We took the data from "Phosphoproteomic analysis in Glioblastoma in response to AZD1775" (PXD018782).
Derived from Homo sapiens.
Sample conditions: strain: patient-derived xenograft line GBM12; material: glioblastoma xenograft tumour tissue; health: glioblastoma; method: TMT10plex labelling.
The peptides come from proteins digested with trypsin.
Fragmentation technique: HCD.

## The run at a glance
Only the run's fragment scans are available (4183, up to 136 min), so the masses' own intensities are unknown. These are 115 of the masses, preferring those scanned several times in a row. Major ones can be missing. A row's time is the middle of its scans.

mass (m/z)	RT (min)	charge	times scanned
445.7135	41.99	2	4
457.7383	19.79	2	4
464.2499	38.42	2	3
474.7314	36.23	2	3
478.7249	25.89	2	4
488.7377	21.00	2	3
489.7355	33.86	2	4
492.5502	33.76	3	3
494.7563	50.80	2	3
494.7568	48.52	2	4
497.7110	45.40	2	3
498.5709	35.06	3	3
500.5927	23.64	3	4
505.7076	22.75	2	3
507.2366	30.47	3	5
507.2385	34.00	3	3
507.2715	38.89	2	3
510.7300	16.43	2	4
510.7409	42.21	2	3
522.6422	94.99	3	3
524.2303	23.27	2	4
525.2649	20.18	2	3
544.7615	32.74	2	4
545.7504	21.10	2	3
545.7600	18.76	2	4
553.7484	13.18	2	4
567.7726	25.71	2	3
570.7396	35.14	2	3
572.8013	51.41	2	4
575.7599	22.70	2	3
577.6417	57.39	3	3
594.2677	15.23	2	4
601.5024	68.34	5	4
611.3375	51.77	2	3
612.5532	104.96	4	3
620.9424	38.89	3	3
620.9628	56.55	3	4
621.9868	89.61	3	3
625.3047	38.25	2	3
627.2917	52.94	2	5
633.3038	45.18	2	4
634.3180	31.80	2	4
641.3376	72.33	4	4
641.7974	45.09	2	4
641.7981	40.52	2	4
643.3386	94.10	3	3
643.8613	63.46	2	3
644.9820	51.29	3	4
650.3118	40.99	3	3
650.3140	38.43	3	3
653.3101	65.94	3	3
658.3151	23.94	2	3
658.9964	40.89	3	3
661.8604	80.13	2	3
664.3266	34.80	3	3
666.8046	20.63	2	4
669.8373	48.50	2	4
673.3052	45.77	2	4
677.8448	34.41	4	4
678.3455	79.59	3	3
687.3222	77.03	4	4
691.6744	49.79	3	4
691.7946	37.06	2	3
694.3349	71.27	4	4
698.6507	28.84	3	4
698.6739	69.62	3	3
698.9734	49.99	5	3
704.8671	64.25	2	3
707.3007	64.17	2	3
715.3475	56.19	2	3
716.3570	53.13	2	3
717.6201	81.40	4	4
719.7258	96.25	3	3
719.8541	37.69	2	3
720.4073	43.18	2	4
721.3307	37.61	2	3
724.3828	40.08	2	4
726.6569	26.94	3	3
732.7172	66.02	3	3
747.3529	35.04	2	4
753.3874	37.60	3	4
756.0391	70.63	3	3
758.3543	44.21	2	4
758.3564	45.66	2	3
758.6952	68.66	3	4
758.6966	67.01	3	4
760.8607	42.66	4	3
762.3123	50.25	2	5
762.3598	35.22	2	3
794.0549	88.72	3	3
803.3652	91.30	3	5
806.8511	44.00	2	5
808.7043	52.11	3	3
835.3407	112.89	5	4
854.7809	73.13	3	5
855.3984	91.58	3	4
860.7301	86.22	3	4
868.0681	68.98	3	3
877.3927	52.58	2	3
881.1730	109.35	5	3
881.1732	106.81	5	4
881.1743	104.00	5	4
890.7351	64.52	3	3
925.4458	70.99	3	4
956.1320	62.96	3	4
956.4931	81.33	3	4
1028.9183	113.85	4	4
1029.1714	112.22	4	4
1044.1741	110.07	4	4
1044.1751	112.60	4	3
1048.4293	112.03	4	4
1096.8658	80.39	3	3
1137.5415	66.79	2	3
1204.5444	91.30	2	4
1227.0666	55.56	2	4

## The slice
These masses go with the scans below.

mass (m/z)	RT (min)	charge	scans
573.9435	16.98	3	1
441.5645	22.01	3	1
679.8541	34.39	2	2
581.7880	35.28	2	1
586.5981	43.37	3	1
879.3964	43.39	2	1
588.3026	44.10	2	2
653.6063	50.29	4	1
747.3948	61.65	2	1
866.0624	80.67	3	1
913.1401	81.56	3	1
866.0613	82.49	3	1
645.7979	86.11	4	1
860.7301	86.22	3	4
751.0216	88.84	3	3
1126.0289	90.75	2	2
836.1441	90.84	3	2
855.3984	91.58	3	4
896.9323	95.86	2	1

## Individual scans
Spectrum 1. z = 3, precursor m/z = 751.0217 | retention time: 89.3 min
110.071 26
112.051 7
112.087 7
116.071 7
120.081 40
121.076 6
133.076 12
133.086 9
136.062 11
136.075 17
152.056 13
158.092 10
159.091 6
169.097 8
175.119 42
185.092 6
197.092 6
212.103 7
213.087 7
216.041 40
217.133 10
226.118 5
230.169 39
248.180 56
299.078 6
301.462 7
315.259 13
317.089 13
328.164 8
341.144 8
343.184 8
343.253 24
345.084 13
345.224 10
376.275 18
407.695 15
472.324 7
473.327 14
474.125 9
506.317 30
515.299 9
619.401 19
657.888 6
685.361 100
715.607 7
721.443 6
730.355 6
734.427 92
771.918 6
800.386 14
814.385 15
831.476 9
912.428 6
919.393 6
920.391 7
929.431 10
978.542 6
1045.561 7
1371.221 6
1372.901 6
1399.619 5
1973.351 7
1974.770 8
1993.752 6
First choice: [TMT6plex]-IYIDPFTY[Phospho]EDPNEAVR (0.95)
Assigned peaks:
| m/z | ion |
|---|---|
| 112.09 | Imm-R-NH3 |
| 120.08 | Imm-F |
| 136.08 | Imm-Y |
| 158.09 | y1-NH3 |
| 175.12 | y1 |
| 185.09 | int DP-CO |
| 212.10 | int PN |
| 213.09 | int DP |
| 216.04 | Imm-Y(ph) |
| 230.17 | cleaved tag |
| 315.26 | a1 |
| 317.09 | int TY[Phospho]-CO |
| 341.14 | int PNE |
| 343.18 | y6^2+ |
| 343.25 | b1 |
| 345.08 | int TY[Phospho] |
| 345.22 | y3 |
| 474.13 | int TY[Phospho]E |
| 506.32 | b2 |
| 619.40 | b3 |
| 685.36 | y6 |
| 734.43 | b4 |
| 800.39 | y7 |
| 831.48 | b5 |
| 929.43 | y8 |
| 978.54 | b6 |

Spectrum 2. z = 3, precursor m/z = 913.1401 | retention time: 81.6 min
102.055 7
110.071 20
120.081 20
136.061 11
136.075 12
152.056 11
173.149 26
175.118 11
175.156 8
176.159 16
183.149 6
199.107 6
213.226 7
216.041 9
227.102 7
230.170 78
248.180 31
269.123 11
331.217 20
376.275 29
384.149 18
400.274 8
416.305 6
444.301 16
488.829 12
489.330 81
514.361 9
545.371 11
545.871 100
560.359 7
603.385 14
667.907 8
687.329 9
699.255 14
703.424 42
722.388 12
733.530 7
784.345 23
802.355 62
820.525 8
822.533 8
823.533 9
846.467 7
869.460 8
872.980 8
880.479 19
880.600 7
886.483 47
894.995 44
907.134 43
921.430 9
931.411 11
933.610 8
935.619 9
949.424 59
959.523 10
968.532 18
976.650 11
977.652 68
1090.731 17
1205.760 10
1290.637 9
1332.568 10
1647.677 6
First choice: [TMT6plex]-TLY[Phospho]DFPGNDAEDLPFK[TMT6plex]K[TMT6plex] (0.99)
Assigned peaks:
| m/z | ion |
|---|---|
| 102.06 | Imm-E |
| 120.08 | Imm-F |
| 136.08 | Imm-Y |
| 216.04 | Imm-Y(ph) |
| 230.17 | cleaved tag |
| 269.12 | int PGN |
| 331.22 | b1 |
| 376.28 | y1 |
| 384.15 | int PGND |
| 416.31 | a2 |
| 444.30 | b2 |
| 489.33 | y4^2+ |
| 545.87 | y5^2+ |
| 603.39 | y6^2+ |
| 667.91 | y7^2+ |
| 687.33 | b3 |
| 703.42 | y8^2+ |
| 733.53 | y2 |
| 784.35 | b4-H2O |
| 802.36 | b4 |
| 846.47 | y11^2+ |
| 880.48 | precursor-H3PO4^3+ |
| 880.60 | y3 |
| 886.48 | y12-NH3^2+ |
| 895.00 | y12^2+ |
| 907.13 | precursor-H2O^3+ |
| 921.43 | a5 |
| 931.41 | b5-H2O |
| 949.42 | b5 |
| 959.52 | y13-H2O^2+ |
| 968.53 | y13^2+ |
| 977.65 | y4 |
| 1090.73 | y5 |
| 1205.76 | y6 |
| 1332.57 | b9 |
| 1647.68 | b12 |

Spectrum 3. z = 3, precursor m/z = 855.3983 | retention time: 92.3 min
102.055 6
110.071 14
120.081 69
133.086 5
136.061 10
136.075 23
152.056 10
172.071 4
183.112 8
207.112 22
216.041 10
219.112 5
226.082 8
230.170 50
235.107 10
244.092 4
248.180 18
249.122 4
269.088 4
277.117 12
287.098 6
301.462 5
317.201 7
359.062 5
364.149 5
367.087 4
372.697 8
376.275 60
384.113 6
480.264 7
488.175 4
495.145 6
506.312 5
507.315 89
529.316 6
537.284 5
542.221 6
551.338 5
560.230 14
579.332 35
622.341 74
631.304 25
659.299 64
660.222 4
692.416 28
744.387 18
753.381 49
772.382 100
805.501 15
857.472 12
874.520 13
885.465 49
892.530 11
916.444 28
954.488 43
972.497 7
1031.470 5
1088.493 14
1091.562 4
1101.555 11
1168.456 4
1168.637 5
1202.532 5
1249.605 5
First choice: [TMT6plex]-SY[Phospho]VILSFENNGDYMDMK[TMT6plex] (0.98)
Assigned peaks:
| m/z | ion |
|---|---|
| 102.06 | Imm-E |
| 120.08 | Imm-F |
| 136.08 | Imm-Y |
| 172.07 | int NG |
| 207.11 | int SF-CO |
| 216.04 | Imm-Y(ph) |
| 226.08 | int EN-H2O |
| 230.17 | cleaved tag |
| 235.11 | int SF |
| 244.09 | int EN |
| 249.12 | int FE-CO |
| 277.12 | int FE |
| 287.10 | int NGD |
| 317.20 | b1 |
| 364.15 | int SFE |
| 376.28 | y1 |
| 507.32 | y2 |
| 542.22 | b2-H2O |
| 560.23 | b2 |
| 622.34 | y3 |
| 631.30 | a3 |
| 659.30 | b3 |
| 744.39 | a4 |
| 753.38 | y4 |
| 772.38 | b4 |
| 857.47 | a5 |
| 885.47 | b5 |
| 916.44 | y5 |
| 954.49 | b6-H2O |
| 972.50 | b6 |
| 1031.47 | y6 |
| 1088.49 | y7 |
| 1101.56 | b7-H2O |
| 1202.53 | y8 |

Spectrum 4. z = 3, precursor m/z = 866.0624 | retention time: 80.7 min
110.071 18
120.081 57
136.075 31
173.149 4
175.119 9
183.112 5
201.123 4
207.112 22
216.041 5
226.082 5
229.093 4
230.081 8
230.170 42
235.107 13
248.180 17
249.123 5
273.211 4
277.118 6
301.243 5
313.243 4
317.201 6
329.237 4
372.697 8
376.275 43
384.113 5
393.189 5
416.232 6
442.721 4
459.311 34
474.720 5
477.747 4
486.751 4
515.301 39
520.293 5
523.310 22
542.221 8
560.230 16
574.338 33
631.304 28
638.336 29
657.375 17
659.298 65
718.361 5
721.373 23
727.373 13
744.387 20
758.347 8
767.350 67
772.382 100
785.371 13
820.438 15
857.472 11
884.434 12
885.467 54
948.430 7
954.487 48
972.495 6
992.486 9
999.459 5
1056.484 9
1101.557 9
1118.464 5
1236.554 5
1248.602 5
Relative to scan 3, the neutral mass is about 31.99 Da heavier. Shared peaks include scan 3's b1, b2, b3, b4, b5, b6 and y1. Moved by the same mass: that scan's y4 to 785.37, y5 to 948.43.
First choice: [TMT6plex]-SY[Phospho]VILSFENNGDYM[Oxidation]DM[Oxidation]K[TMT6plex] (0.99)
Assigned peaks:
| m/z | ion |
|---|---|
| 120.08 | Imm-F |
| 136.08 | Imm-Y |
| 183.11 | int LS-H2O |
| 201.12 | int LS |
| 207.11 | int SF-CO |
| 216.04 | Imm-Y(ph) |
| 229.09 | int NN |
| 230.17 | cleaved tag |
| 235.11 | int SF |
| 249.12 | int FE-CO |
| 277.12 | int FE |
| 317.20 | b1 |
| 376.28 | y1 |
| 393.19 | y4^2+ |
| 442.72 | y5-CH4SO^2+ |
| 459.31 | y2-CH4SO |
| 474.72 | y5^2+ |
| 523.31 | y2 |
| 542.22 | b2-H2O |
| 560.23 | b2 |
| 574.34 | y3-CH4SO |
| 631.30 | a3 |
| 638.34 | y3 |
| 659.30 | b3 |
| 721.37 | y4-CH4SO |
| 744.39 | a4 |
| 772.38 | b4 |
| 785.37 | y4 |
| 857.47 | a5 |
| 884.43 | y5-CH4SO |
| 885.47 | b5 |
| 948.43 | y5 |
| 954.49 | b6-H2O |
| 972.50 | b6 |
| 999.46 | y6-CH4SO |
| 1056.48 | y7-CH4SO |
| 1101.56 | b7-H2O |
| 1248.60 | b8 |

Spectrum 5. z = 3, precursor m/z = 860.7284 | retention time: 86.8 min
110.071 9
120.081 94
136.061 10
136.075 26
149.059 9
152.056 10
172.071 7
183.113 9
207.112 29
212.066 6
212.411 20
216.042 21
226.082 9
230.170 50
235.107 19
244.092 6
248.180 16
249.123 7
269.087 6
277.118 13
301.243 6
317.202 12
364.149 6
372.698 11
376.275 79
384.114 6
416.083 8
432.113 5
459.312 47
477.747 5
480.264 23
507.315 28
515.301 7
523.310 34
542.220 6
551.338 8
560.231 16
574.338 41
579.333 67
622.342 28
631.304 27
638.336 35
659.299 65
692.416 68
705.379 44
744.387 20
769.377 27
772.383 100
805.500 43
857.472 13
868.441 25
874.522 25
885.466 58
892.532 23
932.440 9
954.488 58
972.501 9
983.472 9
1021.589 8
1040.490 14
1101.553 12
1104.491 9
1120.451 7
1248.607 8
Against scan 4, the neutral mass is about 16.00 Da lighter. The peaks in common include that scan's b3, b4, b5, b6, b8, y1, y2 and y3. Shifted by that mass: that scan's y4 to 769.38, y5 to 932.44.
First choice: [TMT6plex]-SY[Phospho]VILSFENNGDYMDM[Oxidation]K[TMT6plex] (0.55); else [TMT6plex]-SY[Phospho]VILSFENNGDYM[Oxidation]DMK[TMT6plex] (0.40)
Assigned peaks for the first candidate:
| m/z | ion |
|---|---|
| 120.08 | Imm-F |
| 136.08 | Imm-Y |
| 172.07 | int NG |
| 207.11 | int SF-CO |
| 216.04 | Imm-Y(ph) |
| 226.08 | int EN-H2O |
| 230.17 | cleaved tag |
| 235.11 | int SF |
| 244.09 | int EN |
| 249.12 | int FE-CO |
| 277.12 | int FE |
| 317.20 | b1 |
| 364.15 | int SFE |
| 376.28 | y1 |
| 459.31 | y2-CH4SO |
| 523.31 | y2 |
| 542.22 | b2-H2O |
| 560.23 | b2 |
| 574.34 | y3-CH4SO |
| 631.30 | a3 |
| 638.34 | y3 |
| 659.30 | b3 |
| 705.38 | y4-CH4SO |
| 744.39 | a4 |
| 769.38 | y4 |
| 772.38 | b4 |
| 857.47 | a5 |
| 868.44 | y5-CH4SO |
| 885.47 | b5 |
| 932.44 | y5 |
| 954.49 | b6-H2O |
| 972.50 | b6 |
| 983.47 | y6-CH4SO |
| 1040.49 | y7-CH4SO |
| 1101.55 | b7-H2O |
| 1104.49 | y7 |
| 1248.61 | b8 |

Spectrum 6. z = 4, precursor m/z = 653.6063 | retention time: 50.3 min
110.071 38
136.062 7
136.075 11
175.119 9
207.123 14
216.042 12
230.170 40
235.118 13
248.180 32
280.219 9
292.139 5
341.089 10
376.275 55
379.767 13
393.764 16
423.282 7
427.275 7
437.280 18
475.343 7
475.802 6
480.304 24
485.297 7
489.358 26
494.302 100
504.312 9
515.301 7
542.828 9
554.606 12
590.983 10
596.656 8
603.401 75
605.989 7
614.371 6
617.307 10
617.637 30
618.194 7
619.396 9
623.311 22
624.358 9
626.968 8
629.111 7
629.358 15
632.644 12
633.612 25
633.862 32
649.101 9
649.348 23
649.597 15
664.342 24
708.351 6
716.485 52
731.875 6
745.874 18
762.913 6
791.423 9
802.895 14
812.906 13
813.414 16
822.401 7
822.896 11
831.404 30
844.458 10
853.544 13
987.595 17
First choice: [TMT6plex]-K[TMT6plex]AQSNPYY[Phospho]NGPHLNLK[TMT6plex] (0.60); else [TMT6plex]-K[TMT6plex]AQSNPY[Phospho]YNGPHLNLK[TMT6plex] (0.40)
Assigned peaks for the first candidate:
| m/z | ion |
|---|---|
| 110.07 | Imm-H |
| 136.08 | Imm-Y |
| 207.12 | int PH-CO |
| 216.04 | Imm-Y(ph) |
| 230.17 | cleaved tag |
| 235.12 | int PH |
| 292.14 | int GPH |
| 376.28 | y1 |
| 393.76 | b3^2+ |
| 427.28 | y5^2+ |
| 437.28 | b4^2+ |
| 475.80 | y6^2+ |
| 485.30 | b5-H2O^2+ |
| 489.36 | y2 |
| 494.30 | b5^2+ |
| 504.31 | y7^2+ |
| 542.83 | b6^2+ |
| 603.40 | y3 |
| 618.19 | int NPYY[Phospho] |
| 624.36 | b7^2+ |
| 629.11 | precursor-H3PO4^4+ |
| 629.36 | precursor-H3PO4^4+ isotope |
| 632.64 | b12^3+ |
| 649.10 | precursor-H2O^4+ |
| 649.35 | precursor-NH3^4+ |
| 649.60 | precursor-NH3^4+ isotope |
| 708.35 | b14^3+ |
| 716.49 | y4 |
| 745.87 | b8^2+ |
| 802.90 | b9^2+ |
| 812.91 | y11^2+ |
| 813.41 | y11^2+ isotope |
| 822.40 | b10-H2O^2+ |
| 822.90 | b10-NH3^2+ |
| 831.40 | b10^2+ |
| 853.54 | y5 |
| 987.60 | b5 |

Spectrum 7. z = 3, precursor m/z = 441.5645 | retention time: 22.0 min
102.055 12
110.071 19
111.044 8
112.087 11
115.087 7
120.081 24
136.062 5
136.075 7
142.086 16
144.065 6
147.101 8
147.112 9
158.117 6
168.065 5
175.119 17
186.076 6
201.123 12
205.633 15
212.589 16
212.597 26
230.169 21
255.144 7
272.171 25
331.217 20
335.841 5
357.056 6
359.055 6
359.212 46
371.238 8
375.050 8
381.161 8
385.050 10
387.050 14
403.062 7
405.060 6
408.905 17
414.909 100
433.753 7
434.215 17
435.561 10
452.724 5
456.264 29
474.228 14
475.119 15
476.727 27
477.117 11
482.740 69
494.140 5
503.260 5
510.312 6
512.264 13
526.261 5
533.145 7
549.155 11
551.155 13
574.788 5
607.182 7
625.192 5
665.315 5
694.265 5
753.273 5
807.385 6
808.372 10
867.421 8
First choice: [TMT6plex]-EPPY[Phospho]RVPR (0.98)
Assigned peaks:
| m/z | ion |
|---|---|
| 102.06 | Imm-E |
| 112.09 | Imm-R-NH3 |
| 136.08 | Imm-Y |
| 175.12 | y1 |
| 230.17 | cleaved tag |
| 255.14 | y2-NH3 |
| 272.17 | y2 |
| 331.22 | a1 |
| 359.21 | b1 |
| 371.24 | y3 |
| 408.91 | precursor-H3PO4^3+ |
| 434.22 | y6^2+ |
| 435.56 | precursor-H2O^3+ |
| 456.26 | b2 |
| 474.23 | y7-NH3^2+ |
| 476.73 | b5^2+ |
| 482.74 | y7^2+ |
| 510.31 | y4-NH3 |
| 526.26 | b6^2+ |
| 574.79 | b7^2+ |
| 867.42 | y6 |

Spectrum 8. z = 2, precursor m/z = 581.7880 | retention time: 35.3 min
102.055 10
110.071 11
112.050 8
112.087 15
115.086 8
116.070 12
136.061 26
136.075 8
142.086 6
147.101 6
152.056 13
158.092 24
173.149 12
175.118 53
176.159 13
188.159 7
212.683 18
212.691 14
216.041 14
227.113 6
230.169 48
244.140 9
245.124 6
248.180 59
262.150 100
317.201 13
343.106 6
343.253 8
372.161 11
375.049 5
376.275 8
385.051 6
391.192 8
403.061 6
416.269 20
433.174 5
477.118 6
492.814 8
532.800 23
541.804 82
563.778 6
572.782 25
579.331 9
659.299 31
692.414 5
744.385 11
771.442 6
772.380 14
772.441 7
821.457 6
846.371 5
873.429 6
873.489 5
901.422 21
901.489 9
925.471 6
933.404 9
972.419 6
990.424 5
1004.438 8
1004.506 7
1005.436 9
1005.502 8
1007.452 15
First choice: [TMT6plex]-SVY[Phospho]IESR (0.99)
Assigned peaks:
| m/z | ion |
|---|---|
| 102.06 | Imm-E |
| 112.09 | Imm-R-NH3 |
| 136.08 | Imm-Y |
| 158.09 | y1-NH3 |
| 175.12 | y1 |
| 216.04 | Imm-Y(ph) |
| 230.17 | cleaved tag |
| 244.14 | y2-H2O |
| 245.12 | y2-NH3 |
| 262.15 | y2 |
| 317.20 | b1 |
| 391.19 | y3 |
| 416.27 | b2 |
| 532.80 | precursor-H3PO4^2+ |
| 572.78 | precursor-H2O^2+ |
| 659.30 | b3 |
| 744.39 | a4 |
| 772.38 | b4 |
| 846.37 | y6 |
| 873.43 | a5 |
| 901.42 | b5 |

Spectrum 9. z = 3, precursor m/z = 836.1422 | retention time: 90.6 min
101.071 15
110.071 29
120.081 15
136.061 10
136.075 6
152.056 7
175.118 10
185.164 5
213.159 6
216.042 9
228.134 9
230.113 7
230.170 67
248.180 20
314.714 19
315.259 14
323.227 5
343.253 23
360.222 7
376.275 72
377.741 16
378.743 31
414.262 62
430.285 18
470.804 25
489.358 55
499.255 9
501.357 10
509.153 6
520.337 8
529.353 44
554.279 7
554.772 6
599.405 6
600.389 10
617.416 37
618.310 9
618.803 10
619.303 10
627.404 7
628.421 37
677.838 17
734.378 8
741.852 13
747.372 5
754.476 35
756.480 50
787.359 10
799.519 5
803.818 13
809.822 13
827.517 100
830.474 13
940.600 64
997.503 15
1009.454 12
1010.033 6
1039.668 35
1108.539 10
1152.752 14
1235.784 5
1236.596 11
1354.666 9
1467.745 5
First choice: unknown

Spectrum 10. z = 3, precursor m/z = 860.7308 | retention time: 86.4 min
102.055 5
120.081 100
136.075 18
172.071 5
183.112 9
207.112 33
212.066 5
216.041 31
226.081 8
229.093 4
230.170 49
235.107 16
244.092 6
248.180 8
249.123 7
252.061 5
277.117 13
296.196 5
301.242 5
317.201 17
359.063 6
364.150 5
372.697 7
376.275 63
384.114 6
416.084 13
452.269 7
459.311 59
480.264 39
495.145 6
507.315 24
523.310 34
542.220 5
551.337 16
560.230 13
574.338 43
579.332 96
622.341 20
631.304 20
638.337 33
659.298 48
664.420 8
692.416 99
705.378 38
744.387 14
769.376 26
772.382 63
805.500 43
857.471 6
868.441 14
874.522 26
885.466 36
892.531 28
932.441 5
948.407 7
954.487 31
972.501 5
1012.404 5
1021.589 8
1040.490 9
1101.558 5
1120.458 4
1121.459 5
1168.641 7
Against scan 4, this peptide measures about 15.99 Da lighter. Shared peaks include scan 4's b1, y1, y2 and y3. Shifted by that mass: scan 4's y4 to 769.38.
First choice: [TMT6plex]-SYVILSFENNGDY[Phospho]MDM[Oxidation]K[TMT6plex] (0.55); else [TMT6plex]-SYVILSFENNGDY[Phospho]M[Oxidation]DMK[TMT6plex] (0.40)
Assigned peaks for the first candidate:
| m/z | ion |
|---|---|
| 102.06 | Imm-E |
| 120.08 | Imm-F |
| 136.08 | Imm-Y |
| 172.07 | int NG |
| 207.11 | int SF-CO |
| 216.04 | Imm-Y(ph) |
| 226.08 | int EN-H2O |
| 229.09 | int NN |
| 230.17 | cleaved tag |
| 235.11 | int SF |
| 244.09 | int EN |
| 249.12 | int FE-CO |
| 277.12 | int FE |
| 317.20 | b1 |
| 359.06 | int DY[Phospho] |
| 364.15 | int SFE |
| 376.28 | y1 |
| 416.08 | int GDY[Phospho] |
| 452.27 | a2 |
| 459.31 | y2-CH4SO |
| 480.26 | b2 |
| 523.31 | y2 |
| 551.34 | a3 |
| 574.34 | y3-CH4SO |
| 579.33 | b3 |
| 638.34 | y3 |
| 664.42 | a4 |
| 692.42 | b4 |
| 705.38 | y4-CH4SO |
| 769.38 | y4 |
| 805.50 | b5 |
| 874.52 | b6-H2O |
| 892.53 | b6 |
| 948.41 | y5-CH4SO |
| 1012.40 | y5 |
| 1021.59 | b7-H2O |
| 1120.46 | y7-CH4SO |
| 1121.46 | y7-CH4SO isotope |
| 1168.64 | b8 |

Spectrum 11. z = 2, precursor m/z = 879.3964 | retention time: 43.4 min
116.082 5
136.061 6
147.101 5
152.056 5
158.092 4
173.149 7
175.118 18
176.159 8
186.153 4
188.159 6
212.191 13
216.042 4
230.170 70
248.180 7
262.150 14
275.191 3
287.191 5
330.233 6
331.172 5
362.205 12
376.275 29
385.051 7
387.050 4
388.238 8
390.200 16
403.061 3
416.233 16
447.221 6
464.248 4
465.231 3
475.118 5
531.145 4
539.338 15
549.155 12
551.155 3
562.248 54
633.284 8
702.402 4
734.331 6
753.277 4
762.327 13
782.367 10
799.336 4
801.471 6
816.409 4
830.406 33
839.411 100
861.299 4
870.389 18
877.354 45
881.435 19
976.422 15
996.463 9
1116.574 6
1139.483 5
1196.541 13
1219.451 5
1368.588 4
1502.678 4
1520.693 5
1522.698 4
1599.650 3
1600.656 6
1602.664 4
First choice: [TMT6plex]-C[Carbamidomethyl]GDAEDVY[Phospho]YK[TMT6plex] (0.99)
Assigned peaks:
| m/z | ion |
|---|---|
| 216.04 | Imm-Y(ph) |
| 230.17 | cleaved tag |
| 362.21 | a1 |
| 376.28 | y1 |
| 390.20 | b1 |
| 447.22 | b2 |
| 539.34 | y2 |
| 562.25 | b3 |
| 633.28 | b4 |
| 734.33 | a5 |
| 762.33 | b5 |
| 782.37 | y3 |
| 830.41 | precursor-H3PO4^2+ |
| 870.39 | precursor-H2O^2+ |
| 877.35 | b6 |
| 881.44 | y4 |
| 976.42 | b7 |
| 996.46 | y5 |
| 1196.54 | y7 |
| 1219.45 | b8 |
| 1368.59 | y9 |

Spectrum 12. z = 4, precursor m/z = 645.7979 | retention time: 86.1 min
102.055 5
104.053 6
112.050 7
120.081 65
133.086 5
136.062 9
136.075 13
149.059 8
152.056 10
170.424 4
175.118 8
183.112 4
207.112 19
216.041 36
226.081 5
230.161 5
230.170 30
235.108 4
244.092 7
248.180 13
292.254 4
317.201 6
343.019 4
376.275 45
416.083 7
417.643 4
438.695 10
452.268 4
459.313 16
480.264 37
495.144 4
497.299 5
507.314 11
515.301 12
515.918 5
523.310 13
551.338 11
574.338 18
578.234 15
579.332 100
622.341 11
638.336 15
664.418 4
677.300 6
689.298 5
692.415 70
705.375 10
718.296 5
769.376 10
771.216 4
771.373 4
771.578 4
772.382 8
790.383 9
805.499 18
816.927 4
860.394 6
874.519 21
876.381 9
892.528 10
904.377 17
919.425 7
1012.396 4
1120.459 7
Relative to scan 4, this peptide measures about 16.00 Da lighter. The peaks in common include scan 4's b1, y1, y2 and y3. Shifted by that mass: scan 4's y4 to 769.38.
First choice: [TMT6plex]-SYVILSFENNGDY[Phospho]MDM[Oxidation]K[TMT6plex] (0.90)
Assigned peaks:
| m/z | ion |
|---|---|
| 102.06 | Imm-E |
| 104.05 | Imm-M |
| 120.08 | Imm-F |
| 136.08 | Imm-Y |
| 207.11 | int SF-CO |
| 216.04 | Imm-Y(ph) |
| 226.08 | int EN-H2O |
| 230.17 | cleaved tag |
| 235.11 | int SF |
| 244.09 | int EN |
| 317.20 | b1 |
| 376.28 | y1 |
| 416.08 | int GDY[Phospho] |
| 452.27 | a2 |
| 459.31 | y2-CH4SO |
| 480.26 | b2 |
| 523.31 | y2 |
| 551.34 | a3 |
| 574.34 | y3-CH4SO |
| 579.33 | b3 |
| 638.34 | y3 |
| 664.42 | a4 |
| 692.42 | b4 |
| 705.38 | y4-CH4SO |
| 769.38 | y4 |
| 805.50 | b5 |
| 874.52 | b6-H2O |
| 892.53 | b6 |
| 1012.40 | y5 |
| 1120.46 | y7-CH4SO |

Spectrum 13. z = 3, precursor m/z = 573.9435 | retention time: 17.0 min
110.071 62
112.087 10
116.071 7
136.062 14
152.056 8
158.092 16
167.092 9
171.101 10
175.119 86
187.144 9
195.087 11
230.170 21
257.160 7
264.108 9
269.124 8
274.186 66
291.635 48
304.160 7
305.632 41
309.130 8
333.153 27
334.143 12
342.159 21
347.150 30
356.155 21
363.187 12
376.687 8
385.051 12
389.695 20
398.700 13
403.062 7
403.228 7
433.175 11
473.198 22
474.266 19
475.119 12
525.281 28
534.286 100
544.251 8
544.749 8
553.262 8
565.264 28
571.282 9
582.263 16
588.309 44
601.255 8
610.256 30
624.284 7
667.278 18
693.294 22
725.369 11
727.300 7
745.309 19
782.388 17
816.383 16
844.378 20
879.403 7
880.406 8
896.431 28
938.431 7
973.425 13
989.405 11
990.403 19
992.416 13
First choice: [TMT6plex]-Y[Phospho]HTINGHNAEVR (0.99)
Assigned peaks:
| m/z | ion |
|---|---|
| 110.07 | Imm-H |
| 112.09 | Imm-R-NH3 |
| 158.09 | y1-NH3 |
| 167.09 | int GH-CO |
| 175.12 | y1 |
| 195.09 | int GH |
| 230.17 | cleaved tag |
| 257.16 | y2-NH3 |
| 274.19 | y2 |
| 305.63 | b2^2+ |
| 309.13 | int NGH |
| 347.15 | b3-H2O^2+ |
| 356.16 | b3^2+ |
| 363.19 | y6^2+ |
| 403.23 | y3 |
| 473.20 | b1 |
| 474.27 | y4 |
| 571.28 | y5-NH3 |
| 582.26 | a2 |
| 588.31 | y5 |
| 610.26 | b2 |
| 693.29 | b3-H2O |
| 725.37 | y6 |
| 782.39 | y7 |
| 879.40 | y8-NH3 |
| 896.43 | y8 |
| 938.43 | b5 |

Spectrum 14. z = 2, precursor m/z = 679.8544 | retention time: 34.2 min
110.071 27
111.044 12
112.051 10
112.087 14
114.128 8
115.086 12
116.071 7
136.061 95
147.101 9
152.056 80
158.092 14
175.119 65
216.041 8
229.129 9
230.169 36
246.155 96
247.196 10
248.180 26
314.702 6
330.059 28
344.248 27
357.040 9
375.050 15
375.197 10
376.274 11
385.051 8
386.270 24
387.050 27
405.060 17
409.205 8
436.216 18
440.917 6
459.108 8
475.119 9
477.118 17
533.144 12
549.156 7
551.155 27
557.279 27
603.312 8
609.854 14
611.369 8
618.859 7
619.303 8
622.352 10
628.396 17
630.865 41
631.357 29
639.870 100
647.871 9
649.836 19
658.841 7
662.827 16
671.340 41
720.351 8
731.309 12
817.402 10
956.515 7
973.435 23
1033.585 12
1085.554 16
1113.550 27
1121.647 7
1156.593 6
First choice: [TMT6plex]-RIEY[Phospho]IEAR (0.99)
Assigned peaks:
| m/z | ion |
|---|---|
| 112.09 | Imm-R-NH3 |
| 158.09 | y1-NH3 |
| 175.12 | y1 |
| 216.04 | Imm-Y(ph) |
| 229.13 | y2-NH3 |
| 230.17 | cleaved tag |
| 246.16 | y2 |
| 375.20 | y3 |
| 386.27 | b1 |
| 436.22 | b4^2+ |
| 557.28 | b6^2+ |
| 611.37 | b3-NH3 |
| 628.40 | b3 |
| 630.87 | precursor-H3PO4^2+ |
| 671.34 | precursor-NH3^2+ |
| 731.31 | y5 |
| 973.44 | y7 |
| 1085.55 | a6 |
| 1113.55 | b6 |

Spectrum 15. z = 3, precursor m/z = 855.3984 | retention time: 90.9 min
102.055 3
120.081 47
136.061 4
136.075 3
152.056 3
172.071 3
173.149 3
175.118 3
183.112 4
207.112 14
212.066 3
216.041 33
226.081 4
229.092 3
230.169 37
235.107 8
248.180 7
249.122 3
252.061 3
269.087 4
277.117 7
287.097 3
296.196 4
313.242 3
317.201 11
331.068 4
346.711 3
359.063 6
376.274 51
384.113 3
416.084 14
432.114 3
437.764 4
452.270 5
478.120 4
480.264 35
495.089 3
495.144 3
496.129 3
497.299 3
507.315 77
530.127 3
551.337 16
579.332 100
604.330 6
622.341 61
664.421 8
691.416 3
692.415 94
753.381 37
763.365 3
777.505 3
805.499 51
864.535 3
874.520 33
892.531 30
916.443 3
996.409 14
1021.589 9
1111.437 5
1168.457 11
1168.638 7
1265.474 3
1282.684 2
Same precursor as scan 3. A modification may sit on another residue here, which would move the fragments between the two sites. The peaks in common include that scan's b1, y1, y2, y3 and y4.
First choice: [TMT6plex]-SYVILSFENNGDY[Phospho]MDMK[TMT6plex] (0.99)
Assigned peaks:
| m/z | ion |
|---|---|
| 102.06 | Imm-E |
| 120.08 | Imm-F |
| 136.08 | Imm-Y |
| 172.07 | int NG |
| 207.11 | int SF-CO |
| 216.04 | Imm-Y(ph) |
| 229.09 | int NN |
| 230.17 | cleaved tag |
| 235.11 | int SF |
| 249.12 | int FE-CO |
| 277.12 | int FE |
| 287.10 | int NGD |
| 317.20 | b1 |
| 331.07 | int DY[Phospho]-CO |
| 359.06 | int DY[Phospho] |
| 376.27 | y1 |
| 416.08 | int GDY[Phospho] |
| 452.27 | a2 |
| 480.26 | b2 |
| 507.32 | y2 |
| 530.13 | int NGDY[Phospho] |
| 551.34 | a3 |
| 579.33 | b3 |
| 604.33 | y3-H2O |
| 622.34 | y3 |
| 664.42 | a4 |
| 692.42 | b4 |
| 753.38 | y4 |
| 777.51 | a5 |
| 805.50 | b5 |
| 864.54 | a6 |
| 874.52 | b6-H2O |
| 892.53 | b6 |
| 996.41 | y5 |
| 1021.59 | b7-H2O |
| 1111.44 | y6 |
| 1168.46 | y7 |
| 1168.64 | b8 |
| 1265.47 | y8-NH3 |
| 1282.68 | b9 |

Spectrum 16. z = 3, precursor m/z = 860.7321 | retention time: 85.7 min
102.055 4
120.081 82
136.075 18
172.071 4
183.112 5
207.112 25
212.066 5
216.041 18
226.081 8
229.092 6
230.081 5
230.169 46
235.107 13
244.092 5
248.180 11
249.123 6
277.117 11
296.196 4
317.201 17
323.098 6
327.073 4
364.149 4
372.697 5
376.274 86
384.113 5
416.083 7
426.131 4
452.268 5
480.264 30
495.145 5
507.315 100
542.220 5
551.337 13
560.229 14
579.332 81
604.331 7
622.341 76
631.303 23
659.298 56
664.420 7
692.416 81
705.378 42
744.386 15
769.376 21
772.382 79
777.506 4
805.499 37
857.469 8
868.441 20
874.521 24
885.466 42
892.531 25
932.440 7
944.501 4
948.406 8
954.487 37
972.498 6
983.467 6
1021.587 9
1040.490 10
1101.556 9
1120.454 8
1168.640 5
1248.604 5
The same neutral mass as scan 12, at another charge and at about the same time. A modification may sit on another residue here, which would move the fragments between the two sites. Shared peaks include scan 12's b1, y1 and y4.
First choice: [TMT6plex]-SY[Phospho]VILSFENNGDYM[Oxidation]DMK[TMT6plex] (0.75); else [TMT6plex]-SYVILS[Phospho]FENNGDYM[Oxidation]DMK[TMT6plex] (0.15); else [TMT6plex]-SYVILSFENNGDY[Phospho]M[Oxidation]DMK[TMT6plex] (0.05)
Assigned peaks for the first candidate:
| m/z | ion |
|---|---|
| 102.06 | Imm-E |
| 120.08 | Imm-F |
| 136.08 | Imm-Y |
| 172.07 | int NG |
| 207.11 | int SF-CO |
| 216.04 | Imm-Y(ph) |
| 226.08 | int EN-H2O |
| 229.09 | int NN |
| 230.17 | cleaved tag |
| 235.11 | int SF |
| 244.09 | int EN |
| 249.12 | int FE-CO |
| 277.12 | int FE |
| 317.20 | b1 |
| 364.15 | int SFE |
| 376.27 | y1 |
| 426.13 | int DYM[Oxidation] |
| 507.32 | y2 |
| 542.22 | b2-H2O |
| 560.23 | b2 |
| 604.33 | y3-H2O |
| 622.34 | y3 |
| 631.30 | a3 |
| 659.30 | b3 |
| 705.38 | y4-CH4SO |
| 744.39 | a4 |
| 769.38 | y4 |
| 772.38 | b4 |
| 857.47 | a5 |
| 868.44 | y5-CH4SO |
| 885.47 | b5 |
| 932.44 | y5 |
| 944.50 | a6 |
| 954.49 | b6-H2O |
| 972.50 | b6 |
| 983.47 | y6-CH4SO |
| 1040.49 | y7-CH4SO |
| 1101.56 | b7-H2O |
| 1248.60 | b8 |

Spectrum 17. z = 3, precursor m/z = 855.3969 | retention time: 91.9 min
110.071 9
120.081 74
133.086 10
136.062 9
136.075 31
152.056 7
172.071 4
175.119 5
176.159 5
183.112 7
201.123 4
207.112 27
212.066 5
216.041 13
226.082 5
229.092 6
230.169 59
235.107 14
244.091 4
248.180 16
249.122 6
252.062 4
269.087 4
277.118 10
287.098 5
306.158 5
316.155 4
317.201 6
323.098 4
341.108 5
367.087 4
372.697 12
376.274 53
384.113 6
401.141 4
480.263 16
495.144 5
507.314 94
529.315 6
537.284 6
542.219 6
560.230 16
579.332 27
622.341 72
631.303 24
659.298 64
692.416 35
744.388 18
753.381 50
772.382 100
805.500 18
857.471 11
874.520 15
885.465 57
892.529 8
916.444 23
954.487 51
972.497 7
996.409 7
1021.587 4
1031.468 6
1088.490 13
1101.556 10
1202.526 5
The same precursor as scan 3 and at about the same time. Shared peaks include scan 3's y1, y2, y3, y4, y5, y6, y7 and y8.
First choice: [TMT6plex]-SY[Phospho]VILSFENNGDYMDMK[TMT6plex] (0.95)
Assigned peaks:
| m/z | ion |
|---|---|
| 120.08 | Imm-F |
| 136.08 | Imm-Y |
| 172.07 | int NG |
| 183.11 | int LS-H2O |
| 201.12 | int LS |
| 207.11 | int SF-CO |
| 216.04 | Imm-Y(ph) |
| 226.08 | int EN-H2O |
| 229.09 | int NN |
| 230.17 | cleaved tag |
| 235.11 | int SF |
| 244.09 | int EN |
| 249.12 | int FE-CO |
| 277.12 | int FE |
| 287.10 | int NGD |
| 317.20 | b1 |
| 376.27 | y1 |
| 401.14 | int NNGD |
| 507.31 | y2 |
| 542.22 | b2-H2O |
| 560.23 | b2 |
| 622.34 | y3 |
| 631.30 | a3 |
| 659.30 | b3 |
| 744.39 | a4 |
| 753.38 | y4 |
| 772.38 | b4 |
| 857.47 | a5 |
| 885.47 | b5 |
| 916.44 | y5 |
| 954.49 | b6-H2O |
| 972.50 | b6 |
| 1031.47 | y6 |
| 1088.49 | y7 |
| 1101.56 | b7-H2O |
| 1202.53 | y8 |

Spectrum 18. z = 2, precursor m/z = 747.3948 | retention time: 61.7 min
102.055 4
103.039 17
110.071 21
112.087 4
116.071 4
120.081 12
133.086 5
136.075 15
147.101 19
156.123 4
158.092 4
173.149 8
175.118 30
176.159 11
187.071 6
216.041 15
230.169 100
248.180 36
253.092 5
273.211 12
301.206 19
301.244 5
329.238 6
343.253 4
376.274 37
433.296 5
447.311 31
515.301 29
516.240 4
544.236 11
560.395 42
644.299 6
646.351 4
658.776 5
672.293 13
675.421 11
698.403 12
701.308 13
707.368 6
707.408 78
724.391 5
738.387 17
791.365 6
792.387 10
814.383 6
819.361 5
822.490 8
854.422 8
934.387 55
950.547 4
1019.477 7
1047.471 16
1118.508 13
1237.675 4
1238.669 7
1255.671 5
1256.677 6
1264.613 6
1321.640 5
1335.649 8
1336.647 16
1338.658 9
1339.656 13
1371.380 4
First choice: [TMT6plex]-AY[Phospho]QFDIAK[TMT6plex] (0.99)
Assigned peaks:
| m/z | ion |
|---|---|
| 120.08 | Imm-F |
| 136.08 | Imm-Y |
| 216.04 | Imm-Y(ph) |
| 230.17 | cleaved tag |
| 273.21 | a1 |
| 301.21 | b1 |
| 376.27 | y1 |
| 447.31 | y2 |
| 516.24 | a2 |
| 544.24 | b2 |
| 560.40 | y3 |
| 644.30 | a3 |
| 672.29 | b3 |
| 675.42 | y4 |
| 698.40 | precursor-H3PO4^2+ |
| 738.39 | precursor-H2O^2+ |
| 791.37 | a4 |
| 819.36 | b4 |
| 822.49 | y5 |
| 934.39 | b5 |
| 950.55 | y6 |
| 1019.48 | a6 |
| 1047.47 | b6 |
| 1118.51 | b7 |

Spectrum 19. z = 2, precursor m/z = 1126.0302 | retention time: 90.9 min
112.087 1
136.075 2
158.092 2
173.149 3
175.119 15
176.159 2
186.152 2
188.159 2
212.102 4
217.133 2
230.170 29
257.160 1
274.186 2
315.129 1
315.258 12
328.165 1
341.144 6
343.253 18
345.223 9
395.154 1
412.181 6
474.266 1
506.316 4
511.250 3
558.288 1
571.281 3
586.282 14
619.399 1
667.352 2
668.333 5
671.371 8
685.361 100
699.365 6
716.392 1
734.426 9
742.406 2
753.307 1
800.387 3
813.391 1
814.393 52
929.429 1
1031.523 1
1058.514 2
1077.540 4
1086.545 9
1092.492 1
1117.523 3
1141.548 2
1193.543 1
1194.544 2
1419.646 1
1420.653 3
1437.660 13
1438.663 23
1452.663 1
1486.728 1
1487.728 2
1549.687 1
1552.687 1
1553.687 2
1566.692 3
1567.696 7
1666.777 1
The same neutral mass as scan 1, in a different charge state, but 2 min later. A modification may sit on another residue here, which would move the fragments between the two sites. Shared peaks include that scan's b1, y1, y3, y6, y7 and y8.
First choice: [TMT6plex]-IY[Phospho]IDPFTYEDPNEAVR (0.99)
Assigned peaks:
| m/z | ion |
|---|---|
| 112.09 | Imm-R-NH3 |
| 136.08 | Imm-Y |
| 158.09 | y1-NH3 |
| 175.12 | y1 |
| 212.10 | int PN |
| 230.17 | cleaved tag |
| 257.16 | y2-NH3 |
| 274.19 | y2 |
| 315.13 | int NEA |
| 315.26 | a1 |
| 341.14 | int PNE |
| 343.25 | b1 |
| 345.22 | y3 |
| 412.18 | int PNEA |
| 474.27 | y4 |
| 511.25 | int PNEAV |
| 558.29 | a2 |
| 571.28 | y5-NH3 |
| 586.28 | b2 |
| 667.35 | y6-H2O |
| 668.33 | y6-NH3 |
| 671.37 | a3 |
| 685.36 | y6 |
| 699.37 | b3 |
| 753.31 | int PFTYED |
| 800.39 | y7 |
| 814.39 | b4 |
| 929.43 | y8 |
| 1058.51 | b6 |
| 1092.49 | y9 |
| 1117.52 | precursor-NH3^2+ |
| 1141.55 | b7-H2O |
| 1193.54 | y10 |
| 1194.54 | y10 isotope |
| 1419.65 | y12-H2O |
| 1437.66 | y12 |
| 1438.66 | y12 isotope |
| 1552.69 | y13 |
| 1553.69 | y13 isotope |
| 1566.69 | b10 |

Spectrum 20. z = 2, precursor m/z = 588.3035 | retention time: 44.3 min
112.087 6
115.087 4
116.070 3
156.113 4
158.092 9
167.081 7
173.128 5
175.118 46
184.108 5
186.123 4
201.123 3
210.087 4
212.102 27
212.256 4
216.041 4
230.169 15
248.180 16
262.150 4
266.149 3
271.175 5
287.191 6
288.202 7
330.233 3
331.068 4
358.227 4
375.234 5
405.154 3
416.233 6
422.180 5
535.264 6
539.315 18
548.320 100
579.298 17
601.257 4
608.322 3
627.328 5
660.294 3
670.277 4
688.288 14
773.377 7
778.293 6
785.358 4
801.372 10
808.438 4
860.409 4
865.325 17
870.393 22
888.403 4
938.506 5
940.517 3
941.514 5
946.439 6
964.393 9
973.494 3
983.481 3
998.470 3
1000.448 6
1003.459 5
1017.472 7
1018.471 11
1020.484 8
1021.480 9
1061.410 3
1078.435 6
First choice: [TMT6plex]-GAY[Phospho]SLSIR (0.99)
Assigned peaks:
| m/z | ion |
|---|---|
| 112.09 | Imm-R-NH3 |
| 158.09 | y1-NH3 |
| 175.12 | y1 |
| 216.04 | Imm-Y(ph) |
| 230.17 | cleaved tag |
| 271.18 | y2-NH3 |
| 287.19 | b1 |
| 288.20 | y2 |
| 330.23 | a2 |
| 358.23 | b2 |
| 375.23 | y3 |
| 539.32 | precursor-H3PO4^2+ |
| 579.30 | precursor-H2O^2+ |
| 601.26 | b3 |
| 660.29 | a4 |
| 670.28 | b4-H2O |
| 688.29 | b4 |
| 773.38 | a5 |
| 801.37 | b5 |
| 860.41 | a6 |
| 870.39 | b6-H2O |
| 888.40 | b6 |
| 983.48 | b7-H2O |

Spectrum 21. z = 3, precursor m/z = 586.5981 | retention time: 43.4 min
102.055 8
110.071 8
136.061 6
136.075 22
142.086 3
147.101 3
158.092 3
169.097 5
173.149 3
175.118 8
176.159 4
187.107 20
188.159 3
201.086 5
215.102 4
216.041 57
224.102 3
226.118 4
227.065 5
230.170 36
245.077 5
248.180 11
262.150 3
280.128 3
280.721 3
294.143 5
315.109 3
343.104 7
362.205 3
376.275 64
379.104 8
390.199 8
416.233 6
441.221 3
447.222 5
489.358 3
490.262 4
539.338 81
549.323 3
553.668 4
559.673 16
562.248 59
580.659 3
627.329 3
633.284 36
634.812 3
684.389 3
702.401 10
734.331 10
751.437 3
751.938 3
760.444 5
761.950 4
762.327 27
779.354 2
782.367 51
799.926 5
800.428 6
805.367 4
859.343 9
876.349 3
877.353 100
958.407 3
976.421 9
The same neutral mass as scan 11, at another charge and at about the same time. The peaks in common include that scan's b3, b4, b5, b6, b7, y1, y2 and y3.
First choice: [TMT6plex]-C[Carbamidomethyl]GDAEDVY[Phospho]YK[TMT6plex] (0.99)
Assigned peaks:
| m/z | ion |
|---|---|
| 102.06 | Imm-E |
| 136.08 | Imm-Y |
| 187.11 | int DV-CO |
| 201.09 | int AE |
| 215.10 | int DV |
| 216.04 | Imm-Y(ph) |
| 227.07 | int ED-H2O |
| 230.17 | cleaved tag |
| 245.08 | int ED |
| 315.11 | int VY[Phospho]-CO |
| 343.10 | int VY[Phospho] |
| 362.21 | a1 |
| 376.28 | y1 |
| 390.20 | b1 |
| 441.22 | y4^2+ |
| 447.22 | b2 |
| 539.34 | y2 |
| 562.25 | b3 |
| 633.28 | b4 |
| 734.33 | a5 |
| 762.33 | b5 |
| 782.37 | y3 |
| 859.34 | b6-H2O |
| 877.35 | b6 |
| 958.41 | b7-H2O |
| 976.42 | b7 |

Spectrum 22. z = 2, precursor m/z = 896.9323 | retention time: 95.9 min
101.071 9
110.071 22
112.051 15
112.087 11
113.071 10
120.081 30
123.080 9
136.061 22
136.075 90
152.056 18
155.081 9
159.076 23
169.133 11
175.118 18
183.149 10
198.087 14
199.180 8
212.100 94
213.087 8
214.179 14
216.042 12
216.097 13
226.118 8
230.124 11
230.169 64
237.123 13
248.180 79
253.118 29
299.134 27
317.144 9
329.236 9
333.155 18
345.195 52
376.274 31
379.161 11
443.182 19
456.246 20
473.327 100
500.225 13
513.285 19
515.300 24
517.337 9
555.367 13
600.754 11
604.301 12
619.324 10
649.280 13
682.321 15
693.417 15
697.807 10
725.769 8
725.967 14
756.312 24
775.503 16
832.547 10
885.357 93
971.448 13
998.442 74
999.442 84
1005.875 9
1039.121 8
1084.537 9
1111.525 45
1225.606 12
First choice: [TMT6plex]-DPAY[Phospho]ELLITGGTYA (0.99)
Assigned peaks:
| m/z | ion |
|---|---|
| 136.08 | Imm-Y |
| 198.09 | int TGG-H2O |
| 216.04 | Imm-Y(ph) |
| 216.10 | int TGG |
| 230.17 | cleaved tag |
| 253.12 | y2 |
| 317.14 | int TGGT |
| 345.20 | b1 |
| 379.16 | int GGTY |
| 513.29 | b3 |
| 756.31 | b4 |
| 885.36 | b5 |
| 998.44 | b6 |
| 999.44 | b6 isotope |
| 1111.53 | b7 |

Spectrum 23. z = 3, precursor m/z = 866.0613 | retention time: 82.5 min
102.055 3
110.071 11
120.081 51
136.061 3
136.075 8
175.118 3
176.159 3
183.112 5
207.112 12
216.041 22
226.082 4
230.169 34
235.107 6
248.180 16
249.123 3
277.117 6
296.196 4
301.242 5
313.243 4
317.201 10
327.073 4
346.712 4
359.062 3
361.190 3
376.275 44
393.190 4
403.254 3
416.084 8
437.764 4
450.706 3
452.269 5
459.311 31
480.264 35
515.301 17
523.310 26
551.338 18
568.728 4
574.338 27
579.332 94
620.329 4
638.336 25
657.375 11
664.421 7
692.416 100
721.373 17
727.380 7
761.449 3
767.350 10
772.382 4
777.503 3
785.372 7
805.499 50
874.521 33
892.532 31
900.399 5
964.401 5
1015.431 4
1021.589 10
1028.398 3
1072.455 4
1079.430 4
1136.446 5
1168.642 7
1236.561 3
The same precursor as scan 4, but 2 min later. A modification may sit on another residue here, which would move the fragments between the two sites. Recurring here: scan 4's b1, y1, y2, y3, y4 and y4^2+.
First choice: [TMT6plex]-SYVILSFENNGDY[Phospho]M[Oxidation]DM[Oxidation]K[TMT6plex] (0.99)
Assigned peaks:
| m/z | ion |
|---|---|
| 102.06 | Imm-E |
| 120.08 | Imm-F |
| 136.08 | Imm-Y |
| 207.11 | int SF-CO |
| 216.04 | Imm-Y(ph) |
| 230.17 | cleaved tag |
| 235.11 | int SF |
| 249.12 | int FE-CO |
| 277.12 | int FE |
| 317.20 | b1 |
| 359.06 | int DY[Phospho] |
| 361.19 | y4-CH4SO^2+ |
| 376.28 | y1 |
| 393.19 | y4^2+ |
| 416.08 | int GDY[Phospho] |
| 452.27 | a2 |
| 459.31 | y2-CH4SO |
| 480.26 | b2 |
| 523.31 | y2 |
| 551.34 | a3 |
| 574.34 | y3-CH4SO |
| 579.33 | b3 |
| 620.33 | y3-H2O |
| 638.34 | y3 |
| 664.42 | a4 |
| 692.42 | b4 |
| 721.37 | y4-CH4SO |
| 777.50 | a5 |
| 785.37 | y4 |
| 805.50 | b5 |
| 874.52 | b6-H2O |
| 892.53 | b6 |
| 964.40 | y5-CH4SO |
| 1021.59 | b7-H2O |
| 1028.40 | y5 |
| 1079.43 | y6-CH4SO |
| 1136.45 | y7-CH4SO |
| 1168.64 | b8 |

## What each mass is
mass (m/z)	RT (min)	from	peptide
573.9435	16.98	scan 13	[TMT6plex]-Y[Phospho]HTINGHNAEVR
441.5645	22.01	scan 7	[TMT6plex]-EPPY[Phospho]RVPR
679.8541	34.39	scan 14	[TMT6plex]-RIEY[Phospho]IEAR
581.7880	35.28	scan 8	[TMT6plex]-SVY[Phospho]IESR
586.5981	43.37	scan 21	[TMT6plex]-C[Carbamidomethyl]GDAEDVY[Phospho]YK[TMT6plex]
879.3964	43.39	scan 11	[TMT6plex]-C[Carbamidomethyl]GDAEDVY[Phospho]YK[TMT6plex]
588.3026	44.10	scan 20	[TMT6plex]-GAY[Phospho]SLSIR
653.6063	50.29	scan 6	[TMT6plex]-K[TMT6plex]AQSNPYY[Phospho]NGPHLNLK[TMT6plex] (site uncertain)
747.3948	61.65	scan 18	[TMT6plex]-AY[Phospho]QFDIAK[TMT6plex]
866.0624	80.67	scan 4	[TMT6plex]-SY[Phospho]VILSFENNGDYM[Oxidation]DM[Oxidation]K[TMT6plex]
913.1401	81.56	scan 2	[TMT6plex]-TLY[Phospho]DFPGNDAEDLPFK[TMT6plex]K[TMT6plex]
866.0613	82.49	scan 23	[TMT6plex]-SYVILSFENNGDY[Phospho]M[Oxidation]DM[Oxidation]K[TMT6plex]
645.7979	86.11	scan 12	[TMT6plex]-SYVILSFENNGDY[Phospho]MDM[Oxidation]K[TMT6plex]
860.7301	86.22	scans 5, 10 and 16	[TMT6plex]-SY[Phospho]VILSFENNGDYM[Oxidation]DMK[TMT6plex] (site uncertain)
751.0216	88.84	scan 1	[TMT6plex]-IYIDPFTY[Phospho]EDPNEAVR
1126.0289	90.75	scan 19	[TMT6plex]-IY[Phospho]IDPFTYEDPNEAVR
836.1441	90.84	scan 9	unknown
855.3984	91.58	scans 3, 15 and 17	[TMT6plex]-SYVILSFENNGDY[Phospho]MDMK[TMT6plex]
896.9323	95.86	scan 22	[TMT6plex]-DPAY[Phospho]ELLITGGTYA